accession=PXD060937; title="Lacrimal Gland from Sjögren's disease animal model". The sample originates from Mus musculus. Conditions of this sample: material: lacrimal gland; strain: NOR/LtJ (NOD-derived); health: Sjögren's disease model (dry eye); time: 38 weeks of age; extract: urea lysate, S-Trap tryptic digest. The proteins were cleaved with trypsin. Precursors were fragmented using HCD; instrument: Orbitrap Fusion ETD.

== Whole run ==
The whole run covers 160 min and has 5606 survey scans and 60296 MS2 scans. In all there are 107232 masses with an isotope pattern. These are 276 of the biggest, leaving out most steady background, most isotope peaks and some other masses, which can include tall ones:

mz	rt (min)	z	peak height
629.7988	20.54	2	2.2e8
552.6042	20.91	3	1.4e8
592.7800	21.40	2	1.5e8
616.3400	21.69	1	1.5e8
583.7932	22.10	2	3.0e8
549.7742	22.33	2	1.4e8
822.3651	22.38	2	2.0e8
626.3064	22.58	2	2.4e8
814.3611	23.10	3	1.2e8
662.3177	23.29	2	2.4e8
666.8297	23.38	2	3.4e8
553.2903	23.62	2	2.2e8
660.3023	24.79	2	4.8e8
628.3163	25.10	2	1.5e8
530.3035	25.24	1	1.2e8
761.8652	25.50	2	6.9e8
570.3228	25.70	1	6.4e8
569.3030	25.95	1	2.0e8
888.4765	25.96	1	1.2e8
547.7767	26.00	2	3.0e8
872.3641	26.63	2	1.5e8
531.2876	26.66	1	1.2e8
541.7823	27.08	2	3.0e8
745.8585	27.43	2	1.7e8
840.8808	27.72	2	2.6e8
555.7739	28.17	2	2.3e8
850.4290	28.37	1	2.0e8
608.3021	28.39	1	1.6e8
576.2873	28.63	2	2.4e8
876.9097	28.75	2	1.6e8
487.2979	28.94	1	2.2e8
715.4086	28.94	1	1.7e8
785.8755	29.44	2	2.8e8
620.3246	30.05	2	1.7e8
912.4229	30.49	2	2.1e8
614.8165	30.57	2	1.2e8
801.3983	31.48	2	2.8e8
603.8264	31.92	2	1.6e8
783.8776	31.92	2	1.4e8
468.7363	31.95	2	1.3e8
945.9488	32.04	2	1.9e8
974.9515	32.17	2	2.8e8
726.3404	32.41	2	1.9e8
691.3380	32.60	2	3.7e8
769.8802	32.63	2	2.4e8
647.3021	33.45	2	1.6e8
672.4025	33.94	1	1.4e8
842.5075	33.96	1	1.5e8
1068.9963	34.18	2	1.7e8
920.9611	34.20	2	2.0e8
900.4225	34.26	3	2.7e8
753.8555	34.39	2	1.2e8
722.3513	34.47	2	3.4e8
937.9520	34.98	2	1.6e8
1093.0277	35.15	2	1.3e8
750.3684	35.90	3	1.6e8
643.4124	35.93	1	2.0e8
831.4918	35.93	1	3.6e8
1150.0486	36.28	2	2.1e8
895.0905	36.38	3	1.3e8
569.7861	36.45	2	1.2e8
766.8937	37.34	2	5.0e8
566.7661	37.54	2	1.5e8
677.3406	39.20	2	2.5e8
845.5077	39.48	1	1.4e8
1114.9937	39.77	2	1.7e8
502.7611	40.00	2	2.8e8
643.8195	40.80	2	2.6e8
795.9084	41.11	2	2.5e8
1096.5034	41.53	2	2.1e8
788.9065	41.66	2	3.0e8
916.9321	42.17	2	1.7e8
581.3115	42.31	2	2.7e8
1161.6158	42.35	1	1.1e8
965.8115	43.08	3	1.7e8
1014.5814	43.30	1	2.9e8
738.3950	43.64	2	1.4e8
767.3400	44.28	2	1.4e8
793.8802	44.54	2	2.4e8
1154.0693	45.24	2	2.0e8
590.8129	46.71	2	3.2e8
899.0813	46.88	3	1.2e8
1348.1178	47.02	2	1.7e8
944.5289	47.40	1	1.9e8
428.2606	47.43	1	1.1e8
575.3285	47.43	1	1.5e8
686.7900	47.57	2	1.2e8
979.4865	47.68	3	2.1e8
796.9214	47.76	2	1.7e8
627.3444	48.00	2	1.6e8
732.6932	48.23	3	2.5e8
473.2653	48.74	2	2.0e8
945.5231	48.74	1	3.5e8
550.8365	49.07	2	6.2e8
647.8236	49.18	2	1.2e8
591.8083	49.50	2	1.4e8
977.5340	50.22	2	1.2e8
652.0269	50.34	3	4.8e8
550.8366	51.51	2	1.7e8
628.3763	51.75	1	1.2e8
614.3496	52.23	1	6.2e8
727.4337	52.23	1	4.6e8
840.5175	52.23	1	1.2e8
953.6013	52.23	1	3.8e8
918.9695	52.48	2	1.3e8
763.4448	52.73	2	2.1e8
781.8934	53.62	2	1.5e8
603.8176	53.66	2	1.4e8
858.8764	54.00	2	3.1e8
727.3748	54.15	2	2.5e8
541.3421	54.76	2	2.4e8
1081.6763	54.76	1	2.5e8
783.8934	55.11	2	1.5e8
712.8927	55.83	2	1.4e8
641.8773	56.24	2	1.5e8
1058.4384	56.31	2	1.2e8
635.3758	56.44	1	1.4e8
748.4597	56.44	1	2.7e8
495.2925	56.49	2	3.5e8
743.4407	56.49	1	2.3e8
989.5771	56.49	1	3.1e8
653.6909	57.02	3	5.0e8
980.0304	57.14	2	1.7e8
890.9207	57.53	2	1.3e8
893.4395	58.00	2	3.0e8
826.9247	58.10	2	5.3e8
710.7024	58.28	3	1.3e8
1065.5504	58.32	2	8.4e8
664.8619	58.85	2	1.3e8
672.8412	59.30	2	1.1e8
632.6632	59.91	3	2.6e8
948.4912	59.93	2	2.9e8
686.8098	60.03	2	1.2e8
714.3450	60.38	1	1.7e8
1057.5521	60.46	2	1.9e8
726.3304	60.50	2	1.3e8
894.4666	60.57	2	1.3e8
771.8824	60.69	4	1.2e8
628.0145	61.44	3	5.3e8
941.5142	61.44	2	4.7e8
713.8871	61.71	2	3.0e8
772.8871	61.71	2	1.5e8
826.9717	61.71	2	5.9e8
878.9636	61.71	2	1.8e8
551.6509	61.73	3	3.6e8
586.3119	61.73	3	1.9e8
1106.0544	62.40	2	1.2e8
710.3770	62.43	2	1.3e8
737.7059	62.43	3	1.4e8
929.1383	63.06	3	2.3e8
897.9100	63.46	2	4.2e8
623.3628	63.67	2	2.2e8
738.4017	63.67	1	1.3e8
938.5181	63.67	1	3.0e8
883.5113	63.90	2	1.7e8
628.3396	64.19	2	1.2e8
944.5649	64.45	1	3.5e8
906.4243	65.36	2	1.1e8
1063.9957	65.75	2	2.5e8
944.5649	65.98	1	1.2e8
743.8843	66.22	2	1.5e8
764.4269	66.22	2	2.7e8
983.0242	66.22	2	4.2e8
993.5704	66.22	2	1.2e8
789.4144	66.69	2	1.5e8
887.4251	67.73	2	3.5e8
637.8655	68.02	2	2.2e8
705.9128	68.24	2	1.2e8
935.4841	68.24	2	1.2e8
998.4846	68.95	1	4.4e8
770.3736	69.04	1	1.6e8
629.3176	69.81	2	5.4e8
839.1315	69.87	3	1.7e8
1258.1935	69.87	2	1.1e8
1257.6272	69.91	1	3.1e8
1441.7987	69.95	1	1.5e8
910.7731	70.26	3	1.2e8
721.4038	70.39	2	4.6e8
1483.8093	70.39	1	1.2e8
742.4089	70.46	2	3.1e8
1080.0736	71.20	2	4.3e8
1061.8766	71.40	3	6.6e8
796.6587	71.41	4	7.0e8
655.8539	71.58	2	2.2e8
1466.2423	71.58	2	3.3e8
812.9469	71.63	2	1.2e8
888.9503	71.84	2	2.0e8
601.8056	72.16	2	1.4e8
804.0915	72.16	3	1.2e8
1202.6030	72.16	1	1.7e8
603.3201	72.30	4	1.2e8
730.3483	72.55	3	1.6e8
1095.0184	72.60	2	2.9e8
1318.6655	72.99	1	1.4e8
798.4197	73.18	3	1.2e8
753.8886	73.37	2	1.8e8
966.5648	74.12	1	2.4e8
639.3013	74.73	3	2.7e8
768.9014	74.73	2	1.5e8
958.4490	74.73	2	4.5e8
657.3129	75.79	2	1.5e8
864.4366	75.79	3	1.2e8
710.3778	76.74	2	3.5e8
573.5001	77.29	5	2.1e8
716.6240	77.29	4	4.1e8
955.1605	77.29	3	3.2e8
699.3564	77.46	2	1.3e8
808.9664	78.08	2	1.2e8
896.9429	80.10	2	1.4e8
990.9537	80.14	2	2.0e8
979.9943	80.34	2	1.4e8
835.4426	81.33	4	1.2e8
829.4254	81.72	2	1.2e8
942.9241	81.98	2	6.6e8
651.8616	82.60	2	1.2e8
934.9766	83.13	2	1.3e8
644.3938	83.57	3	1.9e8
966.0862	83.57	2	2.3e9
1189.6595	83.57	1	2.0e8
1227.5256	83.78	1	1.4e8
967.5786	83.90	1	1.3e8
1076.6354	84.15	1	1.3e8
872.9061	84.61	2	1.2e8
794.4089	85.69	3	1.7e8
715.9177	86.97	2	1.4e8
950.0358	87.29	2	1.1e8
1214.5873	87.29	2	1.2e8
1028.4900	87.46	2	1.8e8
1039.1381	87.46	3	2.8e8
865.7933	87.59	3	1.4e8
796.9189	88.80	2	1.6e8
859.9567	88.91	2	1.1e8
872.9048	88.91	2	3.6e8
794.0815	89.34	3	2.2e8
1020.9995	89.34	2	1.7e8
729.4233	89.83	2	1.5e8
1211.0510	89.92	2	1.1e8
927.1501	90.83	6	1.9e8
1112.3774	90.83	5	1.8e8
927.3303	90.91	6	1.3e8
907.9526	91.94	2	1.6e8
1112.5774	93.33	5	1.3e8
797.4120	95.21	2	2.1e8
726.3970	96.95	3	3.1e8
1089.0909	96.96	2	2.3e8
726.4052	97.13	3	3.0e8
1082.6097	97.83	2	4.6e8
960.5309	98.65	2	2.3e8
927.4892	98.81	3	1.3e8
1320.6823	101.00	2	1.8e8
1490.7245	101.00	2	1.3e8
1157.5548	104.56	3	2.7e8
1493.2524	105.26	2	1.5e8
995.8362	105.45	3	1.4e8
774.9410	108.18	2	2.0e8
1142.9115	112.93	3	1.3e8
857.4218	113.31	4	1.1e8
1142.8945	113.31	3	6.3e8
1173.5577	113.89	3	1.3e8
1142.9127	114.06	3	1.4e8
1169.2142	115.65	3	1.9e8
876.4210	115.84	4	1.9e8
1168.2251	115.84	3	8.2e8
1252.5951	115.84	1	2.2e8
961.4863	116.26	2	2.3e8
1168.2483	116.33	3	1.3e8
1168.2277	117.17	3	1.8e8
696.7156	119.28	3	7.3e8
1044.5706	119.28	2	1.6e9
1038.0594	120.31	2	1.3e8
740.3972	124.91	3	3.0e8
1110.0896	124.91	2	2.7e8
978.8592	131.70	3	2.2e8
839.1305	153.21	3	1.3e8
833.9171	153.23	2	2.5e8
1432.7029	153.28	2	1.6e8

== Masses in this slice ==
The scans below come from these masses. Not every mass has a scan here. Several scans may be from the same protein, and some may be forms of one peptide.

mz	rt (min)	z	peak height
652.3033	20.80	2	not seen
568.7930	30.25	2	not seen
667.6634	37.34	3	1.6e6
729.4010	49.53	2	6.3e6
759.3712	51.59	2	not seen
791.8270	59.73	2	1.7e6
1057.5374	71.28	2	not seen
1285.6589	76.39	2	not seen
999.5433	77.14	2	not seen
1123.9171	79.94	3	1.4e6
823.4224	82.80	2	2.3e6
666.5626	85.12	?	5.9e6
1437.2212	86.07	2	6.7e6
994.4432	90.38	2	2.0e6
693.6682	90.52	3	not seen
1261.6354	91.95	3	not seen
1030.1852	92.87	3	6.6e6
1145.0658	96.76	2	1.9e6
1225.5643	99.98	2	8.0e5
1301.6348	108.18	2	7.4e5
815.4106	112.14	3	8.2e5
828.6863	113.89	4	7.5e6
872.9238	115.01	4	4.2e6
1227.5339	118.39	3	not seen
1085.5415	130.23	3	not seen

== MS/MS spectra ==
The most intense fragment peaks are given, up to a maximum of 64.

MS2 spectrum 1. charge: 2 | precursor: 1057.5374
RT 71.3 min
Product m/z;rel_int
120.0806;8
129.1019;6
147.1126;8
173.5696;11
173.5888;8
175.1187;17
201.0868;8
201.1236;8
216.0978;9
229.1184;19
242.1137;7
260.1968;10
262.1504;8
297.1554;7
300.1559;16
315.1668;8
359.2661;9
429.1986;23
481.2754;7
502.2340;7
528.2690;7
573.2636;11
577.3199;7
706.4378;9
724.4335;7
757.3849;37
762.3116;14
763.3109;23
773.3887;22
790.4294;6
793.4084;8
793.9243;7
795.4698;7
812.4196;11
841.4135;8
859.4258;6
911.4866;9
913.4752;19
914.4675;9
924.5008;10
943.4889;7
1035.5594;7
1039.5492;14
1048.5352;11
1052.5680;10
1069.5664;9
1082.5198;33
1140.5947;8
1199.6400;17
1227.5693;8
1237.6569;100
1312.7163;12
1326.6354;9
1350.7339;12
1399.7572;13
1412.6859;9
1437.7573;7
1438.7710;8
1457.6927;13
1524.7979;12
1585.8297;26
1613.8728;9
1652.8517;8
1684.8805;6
Likeliest peptide: QSVFGASSLPAGVGVPEQLDR (0.90)
Explained peaks: {"Imm-F": 120.0806, "y1": 175.1187, "b2": 216.0978, "b3-H2O": 297.1554, "b3": 315.1668, "internal-PAGVGV": 481.2754, "b5-NH3": 502.2340, "b6-NH3": 573.2636, "y6": 757.3849, "b9-H2O": 859.4258, "y8": 913.4752, "parent-H2O++": 1048.5352, "y10": 1069.5664, "y11": 1140.5947, "y12": 1237.6569, "y13": 1350.7339, "y14": 1437.7573, "y14 M+1": 1438.7710, "y15": 1524.7979, "y17": 1652.8517}
Probable second peptide in the scan: VEAEVGESLFQEAHEVVLK/2 at m/z 1057.04, with y1 147.1126, b2 229.1184, y2 260.1968, b3 300.1559, y3 359.2661, b4 429.1986, b5 528.2690, y6 724.4335, y7 795.4698, y9 1052.5680, y10 1199.6400, y11 1312.7163, y12 1399.7572, y14 1585.8297, y15 1684.8805

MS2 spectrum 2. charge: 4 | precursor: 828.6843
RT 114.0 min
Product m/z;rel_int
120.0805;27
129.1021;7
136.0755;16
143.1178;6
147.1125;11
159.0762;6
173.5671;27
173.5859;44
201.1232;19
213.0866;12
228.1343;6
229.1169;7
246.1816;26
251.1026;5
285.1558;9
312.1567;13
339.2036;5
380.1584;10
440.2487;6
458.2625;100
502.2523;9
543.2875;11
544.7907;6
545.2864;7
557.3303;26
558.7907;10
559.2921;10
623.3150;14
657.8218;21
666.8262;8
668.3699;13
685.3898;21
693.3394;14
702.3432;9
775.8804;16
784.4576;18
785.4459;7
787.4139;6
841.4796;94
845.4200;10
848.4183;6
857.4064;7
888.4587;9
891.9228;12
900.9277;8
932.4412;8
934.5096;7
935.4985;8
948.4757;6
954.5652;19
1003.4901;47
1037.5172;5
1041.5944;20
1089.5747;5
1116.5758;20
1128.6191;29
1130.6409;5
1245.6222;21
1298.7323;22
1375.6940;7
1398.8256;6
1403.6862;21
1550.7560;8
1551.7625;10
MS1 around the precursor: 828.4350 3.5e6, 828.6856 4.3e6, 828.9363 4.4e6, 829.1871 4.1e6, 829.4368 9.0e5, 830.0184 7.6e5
Likeliest peptide: not identified
Several fragments fit a peptide of similar m/z: ASLDRPFTDLESAFYSIVGLSSLGVQVPDVK/4 at m/z 828.43, with y1 147.1125, b2 159.0762, y2 246.1816, y4 458.2625, b5 543.2875, y5 557.3303, y6 685.3898, y7 784.4576, b7 787.4139, y8 841.4796, b8 888.4587, y9 954.5652, b9 1003.4901, y10 1041.5944, b10 1116.5758, y11 1128.6191, y13 1298.7323, b13 1403.6862, b14 1550.7560

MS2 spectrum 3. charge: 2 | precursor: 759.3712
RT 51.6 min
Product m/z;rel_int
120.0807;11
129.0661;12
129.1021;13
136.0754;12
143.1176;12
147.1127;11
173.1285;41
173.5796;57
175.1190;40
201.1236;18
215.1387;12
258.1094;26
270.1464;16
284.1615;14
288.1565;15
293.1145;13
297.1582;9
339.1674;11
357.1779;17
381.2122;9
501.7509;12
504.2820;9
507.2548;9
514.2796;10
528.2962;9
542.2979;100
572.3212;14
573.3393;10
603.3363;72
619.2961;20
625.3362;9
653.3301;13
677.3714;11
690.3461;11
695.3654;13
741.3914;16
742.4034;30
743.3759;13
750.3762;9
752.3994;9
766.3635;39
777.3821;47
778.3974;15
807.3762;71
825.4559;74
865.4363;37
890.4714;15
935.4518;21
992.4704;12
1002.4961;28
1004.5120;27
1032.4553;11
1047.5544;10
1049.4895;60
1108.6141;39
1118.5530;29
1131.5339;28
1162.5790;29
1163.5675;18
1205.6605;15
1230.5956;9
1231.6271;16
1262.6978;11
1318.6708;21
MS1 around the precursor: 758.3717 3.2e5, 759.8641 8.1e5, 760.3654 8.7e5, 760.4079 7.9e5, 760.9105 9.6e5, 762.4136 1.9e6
Likeliest peptide: SSIVEHVFPSEMR (0.98)
Explained peaks: {"Imm-F": 120.0807, "y1": 175.1190, "b3-H2O": 270.1464, "b3": 288.1565, "y8++": 501.7509, "y5": 619.2961, "a6": 625.3362, "b6": 653.3301, "parent-H2O++": 750.3762, "b7": 752.3994, "y6": 766.3635, "y7": 865.4363, "y8": 1002.4961, "y9": 1131.5339, "y10": 1230.5956}
Probable second peptide in the scan: TVSLNNLSADEVTR/2 at m/z 759.89, with b2 201.1236, y4 504.2820, y6 690.3461, y7 777.3821, y9 1004.5120, y10 1118.5530, y12 1318.6708

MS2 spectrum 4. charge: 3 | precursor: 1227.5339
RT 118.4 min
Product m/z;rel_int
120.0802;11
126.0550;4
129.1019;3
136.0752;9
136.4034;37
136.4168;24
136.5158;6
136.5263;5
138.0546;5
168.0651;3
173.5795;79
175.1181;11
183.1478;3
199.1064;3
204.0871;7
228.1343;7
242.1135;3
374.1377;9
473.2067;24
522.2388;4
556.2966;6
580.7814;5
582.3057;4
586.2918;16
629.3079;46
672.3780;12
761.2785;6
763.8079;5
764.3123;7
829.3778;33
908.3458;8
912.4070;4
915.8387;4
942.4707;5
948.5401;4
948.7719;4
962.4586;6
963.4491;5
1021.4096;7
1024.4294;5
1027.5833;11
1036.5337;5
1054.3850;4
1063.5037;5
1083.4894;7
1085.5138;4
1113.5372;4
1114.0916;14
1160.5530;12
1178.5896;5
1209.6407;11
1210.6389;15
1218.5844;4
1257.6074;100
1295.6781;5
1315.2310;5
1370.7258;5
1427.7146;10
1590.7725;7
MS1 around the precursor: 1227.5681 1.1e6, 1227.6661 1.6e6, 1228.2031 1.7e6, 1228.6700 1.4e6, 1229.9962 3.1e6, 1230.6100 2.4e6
Likeliest peptide: AAGDDEAMFIDENFC[Methylthio]TALEYGLPPTAGWGMGIDR picked at isotope +1 (0.90)
Explained peaks: {"Imm-F": 120.0802, "Imm-Y": 136.0752, "y1": 175.1181, "y11++": 580.7814, "y12++": 629.3079, "b8": 761.2785, "b9": 908.3458, "y9": 962.4586, "y10": 1063.5037, "y11": 1160.5530, "y12": 1257.6074, "y14": 1427.7146, "y15": 1590.7725}

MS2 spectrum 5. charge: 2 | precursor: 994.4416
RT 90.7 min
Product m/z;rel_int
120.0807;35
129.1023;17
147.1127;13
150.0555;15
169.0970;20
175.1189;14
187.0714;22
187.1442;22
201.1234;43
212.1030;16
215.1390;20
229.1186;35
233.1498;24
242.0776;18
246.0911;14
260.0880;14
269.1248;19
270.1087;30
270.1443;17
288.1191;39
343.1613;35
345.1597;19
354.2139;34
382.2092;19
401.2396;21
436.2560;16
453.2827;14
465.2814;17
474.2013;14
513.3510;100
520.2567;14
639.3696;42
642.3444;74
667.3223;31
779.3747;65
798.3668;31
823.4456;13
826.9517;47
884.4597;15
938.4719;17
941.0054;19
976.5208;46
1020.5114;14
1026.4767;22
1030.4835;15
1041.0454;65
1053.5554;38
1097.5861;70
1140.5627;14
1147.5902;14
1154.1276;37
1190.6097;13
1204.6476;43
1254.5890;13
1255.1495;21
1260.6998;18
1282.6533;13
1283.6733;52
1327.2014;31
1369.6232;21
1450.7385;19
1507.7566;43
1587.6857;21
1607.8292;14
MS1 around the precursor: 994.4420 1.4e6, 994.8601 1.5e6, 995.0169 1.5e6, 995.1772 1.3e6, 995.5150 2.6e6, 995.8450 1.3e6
Likeliest peptide: GETISMDDIEVMFQMNK (0.99)
Explained peaks: {"Imm-F": 120.0807, "y1-H2O": 129.1023, "y1": 147.1127, "b2": 187.0714, "b3-H2O": 270.1087, "b3": 288.1191, "y4": 520.2567, "y5": 667.3223, "y6": 798.3668, "y8": 1026.4767, "y10": 1254.5890, "y11": 1369.6232, "y13": 1587.6857}

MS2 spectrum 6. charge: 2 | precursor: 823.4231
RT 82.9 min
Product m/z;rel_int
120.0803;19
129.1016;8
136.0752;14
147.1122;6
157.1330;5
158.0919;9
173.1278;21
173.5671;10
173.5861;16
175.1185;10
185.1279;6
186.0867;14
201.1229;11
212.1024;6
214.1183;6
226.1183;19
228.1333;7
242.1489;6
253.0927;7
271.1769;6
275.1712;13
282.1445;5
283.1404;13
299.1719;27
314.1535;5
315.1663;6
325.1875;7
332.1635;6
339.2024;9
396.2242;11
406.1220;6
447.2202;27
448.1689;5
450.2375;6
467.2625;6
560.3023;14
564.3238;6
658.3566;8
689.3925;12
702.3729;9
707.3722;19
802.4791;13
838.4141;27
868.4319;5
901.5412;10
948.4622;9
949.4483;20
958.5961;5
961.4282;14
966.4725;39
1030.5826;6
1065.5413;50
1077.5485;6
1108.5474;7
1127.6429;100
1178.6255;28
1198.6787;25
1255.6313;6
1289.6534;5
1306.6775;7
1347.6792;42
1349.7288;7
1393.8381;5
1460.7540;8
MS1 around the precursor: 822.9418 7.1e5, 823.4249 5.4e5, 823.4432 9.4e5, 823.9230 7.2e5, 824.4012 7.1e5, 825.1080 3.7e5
Likeliest peptide: NALC[Methylthio]APEVISLINSR (0.99)
Explained peaks: {"a2": 158.0919, "y1": 175.1185, "b2": 186.0867, "a3": 271.1769, "b3-NH3": 282.1445, "b3": 299.1719, "internal-INS": 315.1663, "b4": 448.1689, "y10++": 564.3238, "y6": 689.3925, "y7": 802.4791, "y8": 901.5412, "y9": 1030.5826, "y10": 1127.6429, "y11": 1198.6787, "y12": 1347.6792, "y13": 1460.7540}
Probable second peptide in the scan: LAGPQLVQMFIGDGAK/2 at m/z 822.94, with y1 147.1122, b2 185.1279, b3 242.1489, y3 275.1712, b4 339.2024, y5 447.2202, b5 467.2625, y6 560.3023, y7 707.3722, y8 838.4141, y9 966.4725, y10 1065.5413, y11 1178.6255, y12 1306.6775

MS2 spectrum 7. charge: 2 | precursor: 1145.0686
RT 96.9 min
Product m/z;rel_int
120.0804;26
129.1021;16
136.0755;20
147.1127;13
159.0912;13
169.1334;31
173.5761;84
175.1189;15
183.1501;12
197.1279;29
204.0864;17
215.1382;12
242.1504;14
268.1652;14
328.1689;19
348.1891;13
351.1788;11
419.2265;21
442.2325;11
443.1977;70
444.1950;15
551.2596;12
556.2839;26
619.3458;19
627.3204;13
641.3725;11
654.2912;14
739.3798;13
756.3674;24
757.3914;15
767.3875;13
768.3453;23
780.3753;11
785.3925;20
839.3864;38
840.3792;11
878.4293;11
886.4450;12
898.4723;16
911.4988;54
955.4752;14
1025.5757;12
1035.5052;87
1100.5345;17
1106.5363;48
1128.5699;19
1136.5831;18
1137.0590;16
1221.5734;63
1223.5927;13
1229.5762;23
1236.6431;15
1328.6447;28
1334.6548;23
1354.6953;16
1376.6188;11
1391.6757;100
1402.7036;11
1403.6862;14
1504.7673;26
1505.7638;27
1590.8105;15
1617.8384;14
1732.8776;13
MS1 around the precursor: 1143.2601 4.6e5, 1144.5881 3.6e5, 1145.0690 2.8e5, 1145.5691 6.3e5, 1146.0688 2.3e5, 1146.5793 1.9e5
Likeliest peptide: SAAPVMDLLGLDAPVAC[Methylthio]SIANSK (0.99)
Explained peaks: {"y1-H2O": 129.1021, "y1": 147.1127, "internal-PV-CO": 169.1334, "internal-PV": 197.1279, "internal-APV": 268.1652, "internal-PVM": 328.1689, "y3": 348.1891, "y4": 419.2265, "internal-PVMD": 443.1977, "internal-PVMDL": 556.2839, "y6": 619.3458, "b7-H2O": 654.2912, "b8-H2O": 767.3875, "y7": 768.3453, "b8": 785.3925, "y8": 839.3864, "b9": 898.4723, "y10": 1035.5052, "y11": 1106.5363, "parent-NH3++": 1136.5831, "y12": 1221.5734, "b13-H2O": 1236.6431, "y13": 1334.6548, "y14": 1391.6757, "y15": 1504.7673, "y15 M+1": 1505.7638, "y16": 1617.8384, "y17": 1732.8776}

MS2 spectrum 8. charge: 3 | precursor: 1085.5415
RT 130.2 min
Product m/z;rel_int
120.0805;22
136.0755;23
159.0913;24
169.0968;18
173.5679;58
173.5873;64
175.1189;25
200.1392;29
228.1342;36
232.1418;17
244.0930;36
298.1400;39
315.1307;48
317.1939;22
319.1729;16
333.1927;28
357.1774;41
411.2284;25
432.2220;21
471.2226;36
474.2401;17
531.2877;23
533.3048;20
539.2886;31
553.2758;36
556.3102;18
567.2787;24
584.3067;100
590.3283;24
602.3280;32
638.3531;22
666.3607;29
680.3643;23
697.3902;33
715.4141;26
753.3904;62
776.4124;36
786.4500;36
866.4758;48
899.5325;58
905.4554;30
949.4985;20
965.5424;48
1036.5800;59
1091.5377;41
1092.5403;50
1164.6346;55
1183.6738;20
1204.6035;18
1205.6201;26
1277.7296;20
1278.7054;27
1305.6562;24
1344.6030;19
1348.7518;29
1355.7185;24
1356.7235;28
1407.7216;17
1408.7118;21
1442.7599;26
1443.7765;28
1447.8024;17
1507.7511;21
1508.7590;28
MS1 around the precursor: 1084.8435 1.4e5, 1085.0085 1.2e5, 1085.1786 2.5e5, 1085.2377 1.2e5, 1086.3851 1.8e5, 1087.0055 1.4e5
Likeliest peptide: none found
Several fragments fit a peptide of similar m/z: NIENIIPAEIPLAQEVTTTLWEWGSIWK/3 at m/z 1084.57, with b2 228.1342, y2 333.1927, b3 357.1774, b4 471.2226, y4 533.3048, b5 584.3067, y5 590.3283, b6 697.3902, y6 776.4124, y7 905.4554, y8 1091.5377, y10 1305.6562, y12 1507.7511

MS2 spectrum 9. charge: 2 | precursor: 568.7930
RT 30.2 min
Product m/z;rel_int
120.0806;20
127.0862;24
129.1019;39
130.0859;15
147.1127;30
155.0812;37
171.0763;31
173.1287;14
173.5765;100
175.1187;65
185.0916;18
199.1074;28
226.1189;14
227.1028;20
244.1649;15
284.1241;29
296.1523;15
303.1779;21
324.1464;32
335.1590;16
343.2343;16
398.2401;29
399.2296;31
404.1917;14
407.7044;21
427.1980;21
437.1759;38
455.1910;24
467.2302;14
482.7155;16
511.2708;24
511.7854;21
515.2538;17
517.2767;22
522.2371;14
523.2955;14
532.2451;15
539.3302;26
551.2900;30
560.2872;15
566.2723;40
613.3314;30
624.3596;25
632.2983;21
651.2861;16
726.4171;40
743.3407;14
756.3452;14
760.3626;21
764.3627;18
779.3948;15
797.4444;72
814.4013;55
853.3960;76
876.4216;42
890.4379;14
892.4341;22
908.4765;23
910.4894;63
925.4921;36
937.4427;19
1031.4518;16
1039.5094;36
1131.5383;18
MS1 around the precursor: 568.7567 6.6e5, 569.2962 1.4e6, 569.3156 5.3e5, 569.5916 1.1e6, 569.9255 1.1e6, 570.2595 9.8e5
Likeliest peptide: PEGTQLQAHR (0.99)
Explained peaks: {"y1": 175.1187, "a2": 199.1074, "b2": 227.1028, "b3": 284.1241, "y4": 511.2708, "parent-NH3++": 560.2872, "y5": 624.3596, "y8": 910.4894, "y9": 1039.5094}

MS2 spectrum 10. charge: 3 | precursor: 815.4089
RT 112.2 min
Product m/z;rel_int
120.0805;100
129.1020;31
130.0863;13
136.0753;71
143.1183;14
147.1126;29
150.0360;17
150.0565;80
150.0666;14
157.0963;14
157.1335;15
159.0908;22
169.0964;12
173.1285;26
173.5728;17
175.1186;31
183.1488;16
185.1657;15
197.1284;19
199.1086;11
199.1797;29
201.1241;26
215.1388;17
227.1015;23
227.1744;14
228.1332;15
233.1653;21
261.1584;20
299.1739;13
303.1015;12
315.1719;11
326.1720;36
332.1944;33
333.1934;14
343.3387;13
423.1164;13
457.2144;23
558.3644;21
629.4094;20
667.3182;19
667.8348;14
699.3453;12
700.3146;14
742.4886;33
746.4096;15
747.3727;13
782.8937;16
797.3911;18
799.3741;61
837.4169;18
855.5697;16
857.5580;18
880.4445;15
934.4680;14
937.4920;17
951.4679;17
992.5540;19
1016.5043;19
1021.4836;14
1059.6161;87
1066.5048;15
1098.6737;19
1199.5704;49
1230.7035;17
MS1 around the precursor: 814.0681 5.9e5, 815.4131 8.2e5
Likeliest peptide: AEHSFAGVPC[Methylthio]GIMDQLIALLGQK (0.90)
Explained peaks: {"Imm-F": 120.0805, "y1-H2O": 129.1020, "y1-NH3": 130.0863, "y1": 147.1126, "internal-LGQ": 299.1739, "y3-NH3": 315.1719, "y3": 332.1944, "y5": 558.3644, "y6": 629.4094, "b7": 700.3146, "y7": 742.4886, "b8": 799.3741, "y8": 855.5697, "y10": 1098.6737}

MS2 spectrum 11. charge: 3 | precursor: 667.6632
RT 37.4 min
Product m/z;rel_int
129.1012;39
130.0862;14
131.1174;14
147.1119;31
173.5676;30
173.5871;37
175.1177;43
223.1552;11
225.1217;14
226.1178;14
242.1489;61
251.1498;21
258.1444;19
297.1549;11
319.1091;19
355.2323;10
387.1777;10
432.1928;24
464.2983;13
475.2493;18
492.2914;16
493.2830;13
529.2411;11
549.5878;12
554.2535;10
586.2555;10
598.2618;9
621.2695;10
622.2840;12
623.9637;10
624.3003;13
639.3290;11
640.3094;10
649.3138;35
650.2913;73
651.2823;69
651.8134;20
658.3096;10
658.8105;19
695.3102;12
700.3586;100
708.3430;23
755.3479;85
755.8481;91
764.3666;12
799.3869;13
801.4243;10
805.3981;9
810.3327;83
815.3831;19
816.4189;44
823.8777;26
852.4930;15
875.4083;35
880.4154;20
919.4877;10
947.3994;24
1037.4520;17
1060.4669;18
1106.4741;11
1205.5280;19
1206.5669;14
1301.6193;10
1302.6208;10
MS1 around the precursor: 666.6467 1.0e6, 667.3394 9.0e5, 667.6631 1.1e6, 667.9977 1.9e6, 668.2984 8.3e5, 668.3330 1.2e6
Likeliest peptide: LQLHPDRNPDDPQAQEK (0.99)
Explained peaks: {"y1-H2O": 129.1012, "y1-NH3": 130.0862, "y1": 147.1119, "b2-NH3": 225.1217, "b2": 242.1489, "y2-H2O": 258.1444, "internal-PQA": 297.1549, "b3": 355.2323, "a4": 464.2983, "y4": 475.2493, "b4": 492.2914, "y14+++": 549.5878, "internal-PQAQE": 554.2535, "y11++": 649.3138, "internal-PDRNPD": 695.3102, "y6": 700.3586, "y13++": 755.3479, "y13++ M+1": 755.8481, "b14++": 799.3869, "y7": 815.3831, "y14++": 823.8777, "y15++": 880.4154, "b11": 1301.6193, "b11 M+1": 1302.6208}

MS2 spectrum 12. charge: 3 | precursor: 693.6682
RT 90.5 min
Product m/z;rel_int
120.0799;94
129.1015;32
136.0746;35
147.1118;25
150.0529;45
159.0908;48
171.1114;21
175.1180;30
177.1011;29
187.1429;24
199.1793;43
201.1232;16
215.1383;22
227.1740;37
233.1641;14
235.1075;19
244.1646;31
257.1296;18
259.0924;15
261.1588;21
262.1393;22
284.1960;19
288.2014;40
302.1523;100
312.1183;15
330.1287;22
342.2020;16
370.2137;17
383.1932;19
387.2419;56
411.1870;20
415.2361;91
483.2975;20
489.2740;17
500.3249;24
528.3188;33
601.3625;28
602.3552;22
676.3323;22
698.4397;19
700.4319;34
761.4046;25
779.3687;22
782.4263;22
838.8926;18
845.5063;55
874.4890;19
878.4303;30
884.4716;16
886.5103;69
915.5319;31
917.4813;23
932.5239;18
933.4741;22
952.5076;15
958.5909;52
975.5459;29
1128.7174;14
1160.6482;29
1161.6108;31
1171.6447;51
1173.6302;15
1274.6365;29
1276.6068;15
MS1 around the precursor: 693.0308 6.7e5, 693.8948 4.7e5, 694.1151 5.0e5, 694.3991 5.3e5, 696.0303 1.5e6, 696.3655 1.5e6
Likeliest peptide: GFPTDATLDDIKEWLDDK (0.90)
Explained peaks: {"Imm-F": 120.0799, "y1-H2O": 129.1015, "y1": 147.1118, "Imm-W": 159.0908, "a2": 177.1011, "y2": 262.1393, "b3": 302.1523, "y5": 676.3323, "y14++": 838.8926, "y7": 933.4741, "b12": 1274.6365, "y10": 1276.6068}

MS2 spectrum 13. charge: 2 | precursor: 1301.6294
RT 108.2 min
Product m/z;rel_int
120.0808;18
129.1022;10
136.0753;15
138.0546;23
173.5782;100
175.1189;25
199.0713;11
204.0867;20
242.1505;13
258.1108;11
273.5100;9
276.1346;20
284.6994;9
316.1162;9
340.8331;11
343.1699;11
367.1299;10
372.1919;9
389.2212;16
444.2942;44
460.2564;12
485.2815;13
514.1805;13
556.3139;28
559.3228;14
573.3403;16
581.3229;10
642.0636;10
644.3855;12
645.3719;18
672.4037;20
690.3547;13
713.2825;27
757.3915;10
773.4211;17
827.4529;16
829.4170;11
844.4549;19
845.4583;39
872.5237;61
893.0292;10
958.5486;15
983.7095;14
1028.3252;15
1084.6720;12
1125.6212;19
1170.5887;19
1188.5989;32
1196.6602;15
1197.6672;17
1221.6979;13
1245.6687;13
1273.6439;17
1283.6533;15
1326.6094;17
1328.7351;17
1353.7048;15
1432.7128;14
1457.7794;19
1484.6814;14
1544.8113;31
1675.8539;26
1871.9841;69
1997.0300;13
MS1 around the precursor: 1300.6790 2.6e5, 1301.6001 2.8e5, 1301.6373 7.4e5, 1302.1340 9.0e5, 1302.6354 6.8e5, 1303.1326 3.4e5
Likeliest peptide: EEGSEQAPVMSEDELVSIIDGVLR (0.99)
Explained peaks: {"y1": 175.1189, "b3": 316.1162, "y4": 444.2942, "b5-H2O": 514.1805, "y5": 559.3228, "y6": 672.4037, "b7-H2O": 713.2825, "y15-H2O++": 829.4170, "y8": 872.5237, "y10": 1084.6720, "y12": 1328.7351, "y13": 1457.7794, "y14": 1544.8113, "y15": 1675.8539, "y17": 1871.9841}

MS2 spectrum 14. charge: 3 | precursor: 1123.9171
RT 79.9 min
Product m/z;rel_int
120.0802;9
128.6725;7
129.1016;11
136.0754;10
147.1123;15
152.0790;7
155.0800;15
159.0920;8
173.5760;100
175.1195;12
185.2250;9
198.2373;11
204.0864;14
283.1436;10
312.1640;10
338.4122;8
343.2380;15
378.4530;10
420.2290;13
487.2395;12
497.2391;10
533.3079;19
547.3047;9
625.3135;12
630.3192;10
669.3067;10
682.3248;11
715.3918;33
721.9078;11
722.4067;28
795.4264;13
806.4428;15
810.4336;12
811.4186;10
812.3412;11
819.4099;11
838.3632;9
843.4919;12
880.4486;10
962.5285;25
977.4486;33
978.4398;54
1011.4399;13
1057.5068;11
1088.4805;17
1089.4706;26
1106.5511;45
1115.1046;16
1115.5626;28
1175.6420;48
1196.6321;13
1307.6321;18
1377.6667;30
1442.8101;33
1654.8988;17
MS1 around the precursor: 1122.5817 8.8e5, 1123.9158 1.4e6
Likeliest peptide: GIAPGPPALSVSPQNNQSPDPGLGGVAASYLNPVK (0.60)
Explained peaks: {"y1-H2O": 129.1016, "Imm-Y": 136.0754, "y1": 147.1123, "y3": 343.2380, "y15++": 721.9078, "b10-H2O": 843.4919, "y9": 962.5285, "y12": 1175.6420, "y15": 1442.8101, "y17": 1654.8988}

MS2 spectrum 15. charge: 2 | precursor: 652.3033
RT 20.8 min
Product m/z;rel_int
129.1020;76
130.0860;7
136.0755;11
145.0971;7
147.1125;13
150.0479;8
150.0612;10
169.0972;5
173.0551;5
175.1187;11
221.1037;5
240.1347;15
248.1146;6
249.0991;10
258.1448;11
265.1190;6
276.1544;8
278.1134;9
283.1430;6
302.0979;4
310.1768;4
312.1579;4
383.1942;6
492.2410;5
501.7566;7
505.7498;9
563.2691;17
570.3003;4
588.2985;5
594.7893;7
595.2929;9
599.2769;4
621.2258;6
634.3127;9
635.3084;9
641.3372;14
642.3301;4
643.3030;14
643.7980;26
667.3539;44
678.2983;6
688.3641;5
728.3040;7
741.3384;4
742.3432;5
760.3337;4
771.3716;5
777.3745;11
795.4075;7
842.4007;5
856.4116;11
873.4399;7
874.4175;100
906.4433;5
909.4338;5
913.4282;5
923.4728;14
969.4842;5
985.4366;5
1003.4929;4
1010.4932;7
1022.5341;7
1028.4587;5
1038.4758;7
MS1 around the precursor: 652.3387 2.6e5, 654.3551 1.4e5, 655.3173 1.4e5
Likeliest peptide: DGEKPVDASEEK (0.99)
Explained peaks: {"y1-H2O": 129.1020, "y1-NH3": 130.0860, "y1": 147.1125, "b2": 173.0551, "y2-H2O": 258.1448, "y2": 276.1544, "b3": 302.0979, "internal-PVDA": 383.1942, "y9++": 501.7566, "y5": 563.2691, "y11++": 594.7893, "y11++ M+1": 595.2929, "parent-H2O++": 643.3030, "parent-NH3++": 643.7980, "y6": 678.2983, "b7": 741.3384, "y7-NH3": 760.3337, "y8-H2O": 856.4116, "y8": 874.4175, "b10": 1028.4587}

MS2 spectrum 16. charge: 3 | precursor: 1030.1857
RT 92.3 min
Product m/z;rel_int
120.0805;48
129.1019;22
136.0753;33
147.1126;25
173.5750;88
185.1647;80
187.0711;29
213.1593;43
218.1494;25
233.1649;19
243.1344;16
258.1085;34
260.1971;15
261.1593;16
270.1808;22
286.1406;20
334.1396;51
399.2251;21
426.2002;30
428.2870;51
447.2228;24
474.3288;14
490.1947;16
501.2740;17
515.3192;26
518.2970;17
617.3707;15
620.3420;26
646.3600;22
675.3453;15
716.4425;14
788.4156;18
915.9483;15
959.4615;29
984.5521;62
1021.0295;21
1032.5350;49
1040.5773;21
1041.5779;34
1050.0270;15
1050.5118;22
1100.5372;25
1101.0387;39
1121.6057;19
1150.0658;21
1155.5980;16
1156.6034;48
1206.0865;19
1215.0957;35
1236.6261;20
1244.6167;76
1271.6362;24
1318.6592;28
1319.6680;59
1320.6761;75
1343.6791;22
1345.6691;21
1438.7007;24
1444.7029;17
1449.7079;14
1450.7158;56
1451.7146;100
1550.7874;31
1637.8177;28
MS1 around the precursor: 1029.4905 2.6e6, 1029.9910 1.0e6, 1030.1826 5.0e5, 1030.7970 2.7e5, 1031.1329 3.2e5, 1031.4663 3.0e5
Likeliest peptide: LVGEFLEVTCISPTFICDHPQIMSPLAK (0.90)
Explained peaks: {"Imm-F": 120.0805, "y1-H2O": 129.1019, "y1": 147.1126, "a2": 185.1647, "b2": 213.1593, "y2": 218.1494, "b3": 270.1808, "internal-VGE": 286.1406, "internal-GEF": 334.1396, "b4": 399.2251, "y4": 428.2870, "internal-GEFL": 447.2228, "y5": 515.3192, "y6": 646.3600, "b7": 788.4156, "y9": 984.5521, "y10": 1121.6057, "y11": 1236.6261, "y24++": 1345.6691, "y26++": 1438.7007}

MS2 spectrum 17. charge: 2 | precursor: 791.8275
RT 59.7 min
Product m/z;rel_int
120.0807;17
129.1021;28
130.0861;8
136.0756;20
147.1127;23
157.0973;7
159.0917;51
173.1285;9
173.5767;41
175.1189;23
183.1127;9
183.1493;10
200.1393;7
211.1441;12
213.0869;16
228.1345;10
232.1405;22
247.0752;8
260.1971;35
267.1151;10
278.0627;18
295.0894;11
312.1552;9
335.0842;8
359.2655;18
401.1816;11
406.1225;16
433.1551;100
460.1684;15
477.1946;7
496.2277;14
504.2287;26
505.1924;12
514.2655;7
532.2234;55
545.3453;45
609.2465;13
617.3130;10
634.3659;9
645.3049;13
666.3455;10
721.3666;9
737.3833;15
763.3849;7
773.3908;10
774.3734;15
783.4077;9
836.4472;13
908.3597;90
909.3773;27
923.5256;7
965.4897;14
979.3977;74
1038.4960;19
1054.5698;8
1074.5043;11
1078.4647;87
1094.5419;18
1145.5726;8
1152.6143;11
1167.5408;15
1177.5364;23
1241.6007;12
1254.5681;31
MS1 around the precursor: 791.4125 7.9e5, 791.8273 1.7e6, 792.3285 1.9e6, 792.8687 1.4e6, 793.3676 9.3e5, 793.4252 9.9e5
Likeliest peptide: AGC[Methylthio]QVVAPSDMMDGR (0.99)
Explained peaks: {"y1": 175.1189, "y2": 232.1405, "b3": 278.0627, "internal-GC[Methylthio]Q": 335.0842, "b4": 406.1225, "a5": 477.1946, "b5": 505.1924, "y5": 609.2465, "y8": 908.3597, "y9": 979.3977, "y10": 1078.4647, "y11": 1177.5364}
Probable second peptide in the scan: ETVSEESNVLC[Methylthio]LSK/2 at m/z 792.37, with y1 147.1127, y4 496.2277, y9 1038.4960, y10 1167.5408, y11 1254.5681

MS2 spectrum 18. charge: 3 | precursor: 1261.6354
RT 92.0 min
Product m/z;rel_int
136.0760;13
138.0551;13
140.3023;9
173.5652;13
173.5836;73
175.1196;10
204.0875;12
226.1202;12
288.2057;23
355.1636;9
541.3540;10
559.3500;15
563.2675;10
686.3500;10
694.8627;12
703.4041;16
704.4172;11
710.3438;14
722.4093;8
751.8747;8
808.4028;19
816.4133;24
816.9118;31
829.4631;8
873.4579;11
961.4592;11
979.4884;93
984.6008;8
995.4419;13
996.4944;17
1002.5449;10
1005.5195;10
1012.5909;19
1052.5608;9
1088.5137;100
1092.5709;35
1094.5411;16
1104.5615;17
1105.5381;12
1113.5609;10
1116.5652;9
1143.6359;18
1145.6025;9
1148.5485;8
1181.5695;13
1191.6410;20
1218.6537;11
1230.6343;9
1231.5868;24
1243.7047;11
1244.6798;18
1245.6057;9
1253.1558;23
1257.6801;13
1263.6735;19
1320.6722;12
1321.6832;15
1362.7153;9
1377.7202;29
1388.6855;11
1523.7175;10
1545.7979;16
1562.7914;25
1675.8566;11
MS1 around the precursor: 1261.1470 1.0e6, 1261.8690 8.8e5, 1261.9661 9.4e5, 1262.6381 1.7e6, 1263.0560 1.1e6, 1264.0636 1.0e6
Likeliest peptide: LGTIRPSSTVMNMNEIYTVLGQGEVLPTAFEASEK (0.90)
Explained peaks: {"Imm-Y": 136.0760, "y3-NH3++": 173.5836, "b5": 541.3540, "y5": 563.2675, "b13-NH3++": 686.3500, "b13++": 694.8627, "y6": 710.3438, "b14++": 751.8747, "b15++": 816.4133, "b15++ M+1": 816.9118, "y9-H2O": 961.4592, "y9": 979.4884, "a10": 984.6008, "b18-NH3++": 996.4944, "b10": 1012.5909, "y10": 1092.5709, "b11": 1143.6359, "y11": 1191.6410, "b12": 1257.6801, "y12": 1320.6722, "y12 M+1": 1321.6832, "y13": 1377.7202, "y15": 1562.7914, "y16": 1675.8566}

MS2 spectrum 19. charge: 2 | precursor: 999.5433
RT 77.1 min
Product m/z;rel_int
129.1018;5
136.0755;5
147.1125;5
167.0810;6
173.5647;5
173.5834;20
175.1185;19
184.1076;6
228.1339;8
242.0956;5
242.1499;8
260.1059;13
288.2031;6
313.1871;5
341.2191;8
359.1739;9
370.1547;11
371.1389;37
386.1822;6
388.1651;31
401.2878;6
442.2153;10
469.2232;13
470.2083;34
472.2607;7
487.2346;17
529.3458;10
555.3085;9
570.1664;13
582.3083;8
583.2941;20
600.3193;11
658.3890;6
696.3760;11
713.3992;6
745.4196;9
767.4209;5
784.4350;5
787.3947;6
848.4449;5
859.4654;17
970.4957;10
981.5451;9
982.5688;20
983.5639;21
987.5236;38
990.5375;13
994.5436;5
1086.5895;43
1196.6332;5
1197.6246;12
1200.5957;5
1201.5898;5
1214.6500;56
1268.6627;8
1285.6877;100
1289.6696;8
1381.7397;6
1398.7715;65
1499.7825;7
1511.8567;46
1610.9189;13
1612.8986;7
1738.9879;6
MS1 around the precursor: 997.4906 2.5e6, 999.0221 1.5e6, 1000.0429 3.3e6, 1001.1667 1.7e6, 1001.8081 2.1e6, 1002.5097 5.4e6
Likeliest peptide: QMQVLLAQVQNSEQLLR (0.99)
Explained peaks: {"y1": 175.1185, "internal-QV": 228.1339, "b2-H2O": 242.0956, "internal-QL": 242.1499, "b2": 260.1059, "y2": 288.2031, "internal-LAQ": 313.1871, "internal-QVL": 341.2191, "internal-MQV": 359.1739, "b3-H2O": 370.1547, "b3-NH3": 371.1389, "b3": 388.1651, "y3": 401.2878, "b4-H2O": 469.2232, "b4-NH3": 470.2083, "internal-MQVL": 472.2607, "b4": 487.2346, "y4": 529.3458, "b5-H2O": 582.3083, "b5-NH3": 583.2941, "b5": 600.3193, "y5": 658.3890, "b6-NH3": 696.3760, "b6": 713.3992, "y6": 745.4196, "b7-NH3": 767.4209, "b7": 784.4350, "y7": 859.4654, "y8-NH3": 970.4957, "y8": 987.5236, "parent-H2O++": 990.5375, "b9-NH3": 994.5436, "y9": 1086.5895, "y10-H2O": 1196.6332, "y10-NH3": 1197.6246, "y10": 1214.6500, "y11-NH3": 1268.6627, "y11": 1285.6877, "y12-NH3": 1381.7397, "y12": 1398.7715, "y13": 1511.8567, "y14": 1610.9189, "y15": 1738.9879}

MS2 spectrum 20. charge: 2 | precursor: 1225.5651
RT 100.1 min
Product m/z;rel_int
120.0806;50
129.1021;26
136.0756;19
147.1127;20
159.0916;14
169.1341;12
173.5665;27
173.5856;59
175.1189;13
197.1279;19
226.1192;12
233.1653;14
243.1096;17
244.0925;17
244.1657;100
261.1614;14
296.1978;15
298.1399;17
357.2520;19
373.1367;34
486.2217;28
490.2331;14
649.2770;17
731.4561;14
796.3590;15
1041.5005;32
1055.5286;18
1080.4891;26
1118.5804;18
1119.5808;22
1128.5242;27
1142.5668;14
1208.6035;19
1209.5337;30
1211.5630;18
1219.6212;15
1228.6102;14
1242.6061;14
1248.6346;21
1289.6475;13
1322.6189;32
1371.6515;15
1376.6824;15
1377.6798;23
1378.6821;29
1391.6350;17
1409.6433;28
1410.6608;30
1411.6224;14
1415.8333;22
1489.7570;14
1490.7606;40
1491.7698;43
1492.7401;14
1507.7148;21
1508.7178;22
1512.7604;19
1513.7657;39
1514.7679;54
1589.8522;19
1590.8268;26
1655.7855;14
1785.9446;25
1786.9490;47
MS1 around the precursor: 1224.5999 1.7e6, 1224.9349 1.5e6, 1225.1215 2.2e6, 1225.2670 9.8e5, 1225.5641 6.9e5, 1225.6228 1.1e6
Likeliest peptide: DQELYFFHELSPGSC[Methylthio]FFLPK (0.99)
Explained peaks: {"Imm-F": 120.0806, "y1-H2O": 129.1021, "Imm-Y": 136.0756, "y1": 147.1127, "b2": 244.0925, "y2": 244.1657, "y3": 357.2520, "b3": 373.1367, "b4": 486.2217, "b5": 649.2770, "b6": 796.3590, "y9": 1041.5005, "b8": 1080.4891, "y10": 1128.5242, "b9": 1209.5337, "b10": 1322.6189, "b11-H2O": 1391.6350, "b11": 1409.6433, "y13": 1507.7148, "y13 M+1": 1508.7178}

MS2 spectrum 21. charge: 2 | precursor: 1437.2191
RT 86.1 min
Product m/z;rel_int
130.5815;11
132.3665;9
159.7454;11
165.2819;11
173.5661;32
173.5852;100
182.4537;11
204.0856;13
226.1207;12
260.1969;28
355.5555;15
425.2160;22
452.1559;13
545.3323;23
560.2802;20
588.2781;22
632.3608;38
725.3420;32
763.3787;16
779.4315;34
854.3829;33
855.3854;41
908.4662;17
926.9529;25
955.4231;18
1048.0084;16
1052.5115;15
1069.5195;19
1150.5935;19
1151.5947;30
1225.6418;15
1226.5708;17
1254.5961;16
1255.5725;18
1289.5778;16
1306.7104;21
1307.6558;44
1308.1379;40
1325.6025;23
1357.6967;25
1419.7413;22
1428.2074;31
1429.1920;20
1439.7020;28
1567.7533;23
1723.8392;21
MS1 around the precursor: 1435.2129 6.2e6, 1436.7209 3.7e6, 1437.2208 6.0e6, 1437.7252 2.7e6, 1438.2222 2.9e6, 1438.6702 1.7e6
Likeliest peptide: SISHYHETLGEALQ[Deamidated]GVELEFSGLDIK (0.75)
Explained peaks: {"y2": 260.1969, "b4": 425.2160, "y5": 545.3323, "b5": 588.2781, "y6": 632.3608, "b6": 725.3420, "y7": 779.4315, "b7": 854.3829, "y8": 908.4662, "b17++": 926.9529, "b8": 955.4231, "b19++": 1048.0084, "y10": 1150.5935, "b11": 1254.5961, "y12": 1306.7104, "b12": 1325.6025, "parent-H2O++": 1428.2074, "b14": 1567.7533, "b16": 1723.8392}

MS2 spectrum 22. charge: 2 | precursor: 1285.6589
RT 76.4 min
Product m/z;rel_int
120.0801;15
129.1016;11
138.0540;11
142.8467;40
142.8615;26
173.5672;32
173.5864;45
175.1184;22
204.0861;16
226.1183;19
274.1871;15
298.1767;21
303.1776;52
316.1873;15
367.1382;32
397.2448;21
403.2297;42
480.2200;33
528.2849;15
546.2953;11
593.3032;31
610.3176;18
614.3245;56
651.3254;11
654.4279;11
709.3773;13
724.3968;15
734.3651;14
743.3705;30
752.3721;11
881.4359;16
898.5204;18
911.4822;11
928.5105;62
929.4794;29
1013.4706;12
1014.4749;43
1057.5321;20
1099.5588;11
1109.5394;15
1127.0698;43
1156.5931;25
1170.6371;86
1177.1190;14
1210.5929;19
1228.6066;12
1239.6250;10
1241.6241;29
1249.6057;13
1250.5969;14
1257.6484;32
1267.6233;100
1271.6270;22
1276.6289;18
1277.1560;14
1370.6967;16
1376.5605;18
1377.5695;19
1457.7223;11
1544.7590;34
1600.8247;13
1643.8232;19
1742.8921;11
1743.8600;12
Likeliest peptide: AVFPQN[Deamidated]GLVVSSVDVQSVEPVDQR (0.95); or AVFPQ[Deamidated]NGLVVSSVDVQSVEPVDQR (0.05)
The peaks do not settle the modification site.
Explained peaks, assuming the first: {"Imm-F": 120.0801, "y1": 175.1184, "y2": 303.1776, "internal-PQN[Deamidated]GLV": 610.3176, "y5": 614.3245, "y6": 743.3705, "y8": 929.4794, "y9": 1057.5321, "y21++": 1127.0698, "y10": 1156.5931, "y23-NH3++": 1241.6241, "y11": 1271.6270, "parent-NH3++": 1277.1560, "y12": 1370.6967, "y13": 1457.7223, "y14": 1544.7590, "y15": 1643.8232, "y16": 1742.8921}

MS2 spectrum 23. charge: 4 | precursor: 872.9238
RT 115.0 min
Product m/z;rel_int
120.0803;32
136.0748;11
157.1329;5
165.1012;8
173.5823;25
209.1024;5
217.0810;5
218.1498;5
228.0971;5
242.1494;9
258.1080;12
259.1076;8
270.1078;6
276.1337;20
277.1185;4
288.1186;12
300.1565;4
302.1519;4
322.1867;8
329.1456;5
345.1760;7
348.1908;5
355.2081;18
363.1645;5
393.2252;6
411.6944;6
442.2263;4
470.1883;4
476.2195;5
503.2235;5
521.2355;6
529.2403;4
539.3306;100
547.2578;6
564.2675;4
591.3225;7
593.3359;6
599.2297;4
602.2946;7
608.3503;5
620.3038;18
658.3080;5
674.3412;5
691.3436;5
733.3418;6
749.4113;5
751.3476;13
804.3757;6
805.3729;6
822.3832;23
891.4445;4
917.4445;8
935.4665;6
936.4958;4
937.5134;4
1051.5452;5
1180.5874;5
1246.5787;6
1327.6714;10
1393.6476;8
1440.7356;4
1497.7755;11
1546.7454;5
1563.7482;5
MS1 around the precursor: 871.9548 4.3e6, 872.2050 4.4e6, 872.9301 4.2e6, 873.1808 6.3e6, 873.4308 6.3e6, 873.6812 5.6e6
Likeliest peptide: FQSSAVMALQEASEAYLVGLFEDTNVC[Methylthio]AIHAK (0.40)
Explained peaks: {"Imm-F": 120.0803, "Imm-Y": 136.0748, "internal-HA": 209.1024, "internal-SE": 217.0810, "y2": 218.1498, "internal-LQ": 242.1494, "internal-QE": 258.1080, "b2-NH3": 259.1076, "internal-EAS-H2O": 270.1078, "b2": 276.1337, "internal-FE": 277.1185, "internal-EAS": 288.1186, "internal-AVM": 302.1519, "internal-AIH": 322.1867, "internal-QEA": 329.1456, "internal-SSAV": 345.1760, "internal-AYL": 348.1908, "y3": 355.2081, "b3": 363.1645, "internal-AIHA": 393.2252, "b5-H2O": 503.2235, "b5": 521.2355, "y5": 539.3306, "b6-H2O": 602.2946, "b6": 620.3038, "b7-H2O": 733.3418, "b7": 751.3476, "b8-H2O": 804.3757, "b8": 822.3832, "b9-H2O": 917.4445, "b9": 935.4665, "y11": 1246.5787, "y12": 1393.6476, "y14": 1563.7482}

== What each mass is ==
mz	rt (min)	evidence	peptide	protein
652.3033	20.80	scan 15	DGEKPVDASEEK	Tars1
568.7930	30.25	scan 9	PEGTQLQAHR	Ybx3
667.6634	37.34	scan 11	LQLHPDRNPDDPQAQEK	Dnajb11
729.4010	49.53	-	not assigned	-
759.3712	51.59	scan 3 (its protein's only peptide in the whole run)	SSIVEHVFPSEMR	Ig delta chain C region membrane-bound form (P01882) (rests on one peptide)
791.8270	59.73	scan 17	AGC[Methylthio]QVVAPSDMMDGR	Alad
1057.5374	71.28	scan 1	QSVFGASSLPAGVGVPEQLDR	Itpr3
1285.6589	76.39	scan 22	AVFPQN[Deamidated]GLVVSSVDVQSVEPVDQR (site uncertain)	Mvp
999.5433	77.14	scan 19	QMQVLLAQVQNSEQLLR	Rabep2
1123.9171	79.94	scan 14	GIAPGPPALSVSPQNNQSPDPGLGGVAASYLNPVK (uncertain)	Kif13b, if the peptide is right
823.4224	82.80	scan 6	NALC[Methylthio]APEVISLINSR	Faf2
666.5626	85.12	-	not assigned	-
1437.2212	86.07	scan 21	SISHYHETLGEALQ[Deamidated]GVELEFSGLDIK (uncertain)	Tm9sf3, if the peptide is right
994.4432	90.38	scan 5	GETISMDDIEVMFQMNK	Palmitoyl protein thioesterase-like protein (Q8R2F8)
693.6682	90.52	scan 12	GFPTDATLDDIKEWLDDK	Ssb
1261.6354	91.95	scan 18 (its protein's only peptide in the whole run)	LGTIRPSSTVMNMNEIYTVLGQGEVLPTAFEASEK	Tinagl1 (rests on one peptide)
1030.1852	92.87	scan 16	LVGEFLEVTCISPTFICDHPQIMSPLAK	Kars1
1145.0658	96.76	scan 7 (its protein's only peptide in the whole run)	SAAPVMDLLGLDAPVAC[Methylthio]SIANSK	Smap2 (rests on one peptide)
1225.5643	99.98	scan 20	DQELYFFHELSPGSC[Methylthio]FFLPK	Tars1
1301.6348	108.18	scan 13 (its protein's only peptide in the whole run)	EEGSEQAPVMSEDELVSIIDGVLR	Mcfd2 (rests on one peptide)
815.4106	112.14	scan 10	AEHSFAGVPC[Methylthio]GIMDQLIALLGQK	Galk1
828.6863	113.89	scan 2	not assigned	-
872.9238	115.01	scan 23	FQSSAVMALQEASEAYLVGLFEDTNVC[Methylthio]AIHAK (only a guess)	-
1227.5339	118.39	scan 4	AAGDDEAMFIDENFC[Methylthio]TALEYGLPPTAGWGMGIDR picked at isotope +1	Kars1
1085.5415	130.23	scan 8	not assigned	-

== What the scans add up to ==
- Scans 4 and 16: 2 peptides of Lysine--tRNA ligase (Kars1, Q99MN1). These scans cover residues 445-472 and 518-551 of its 595 residues.
- Scans 15 and 20: 2 peptides of Threonine--tRNA ligase 1, cytoplasmic (Tars1, Q9D0R2). These scans cover residues 14-25 and 328-347 of its 722 residues.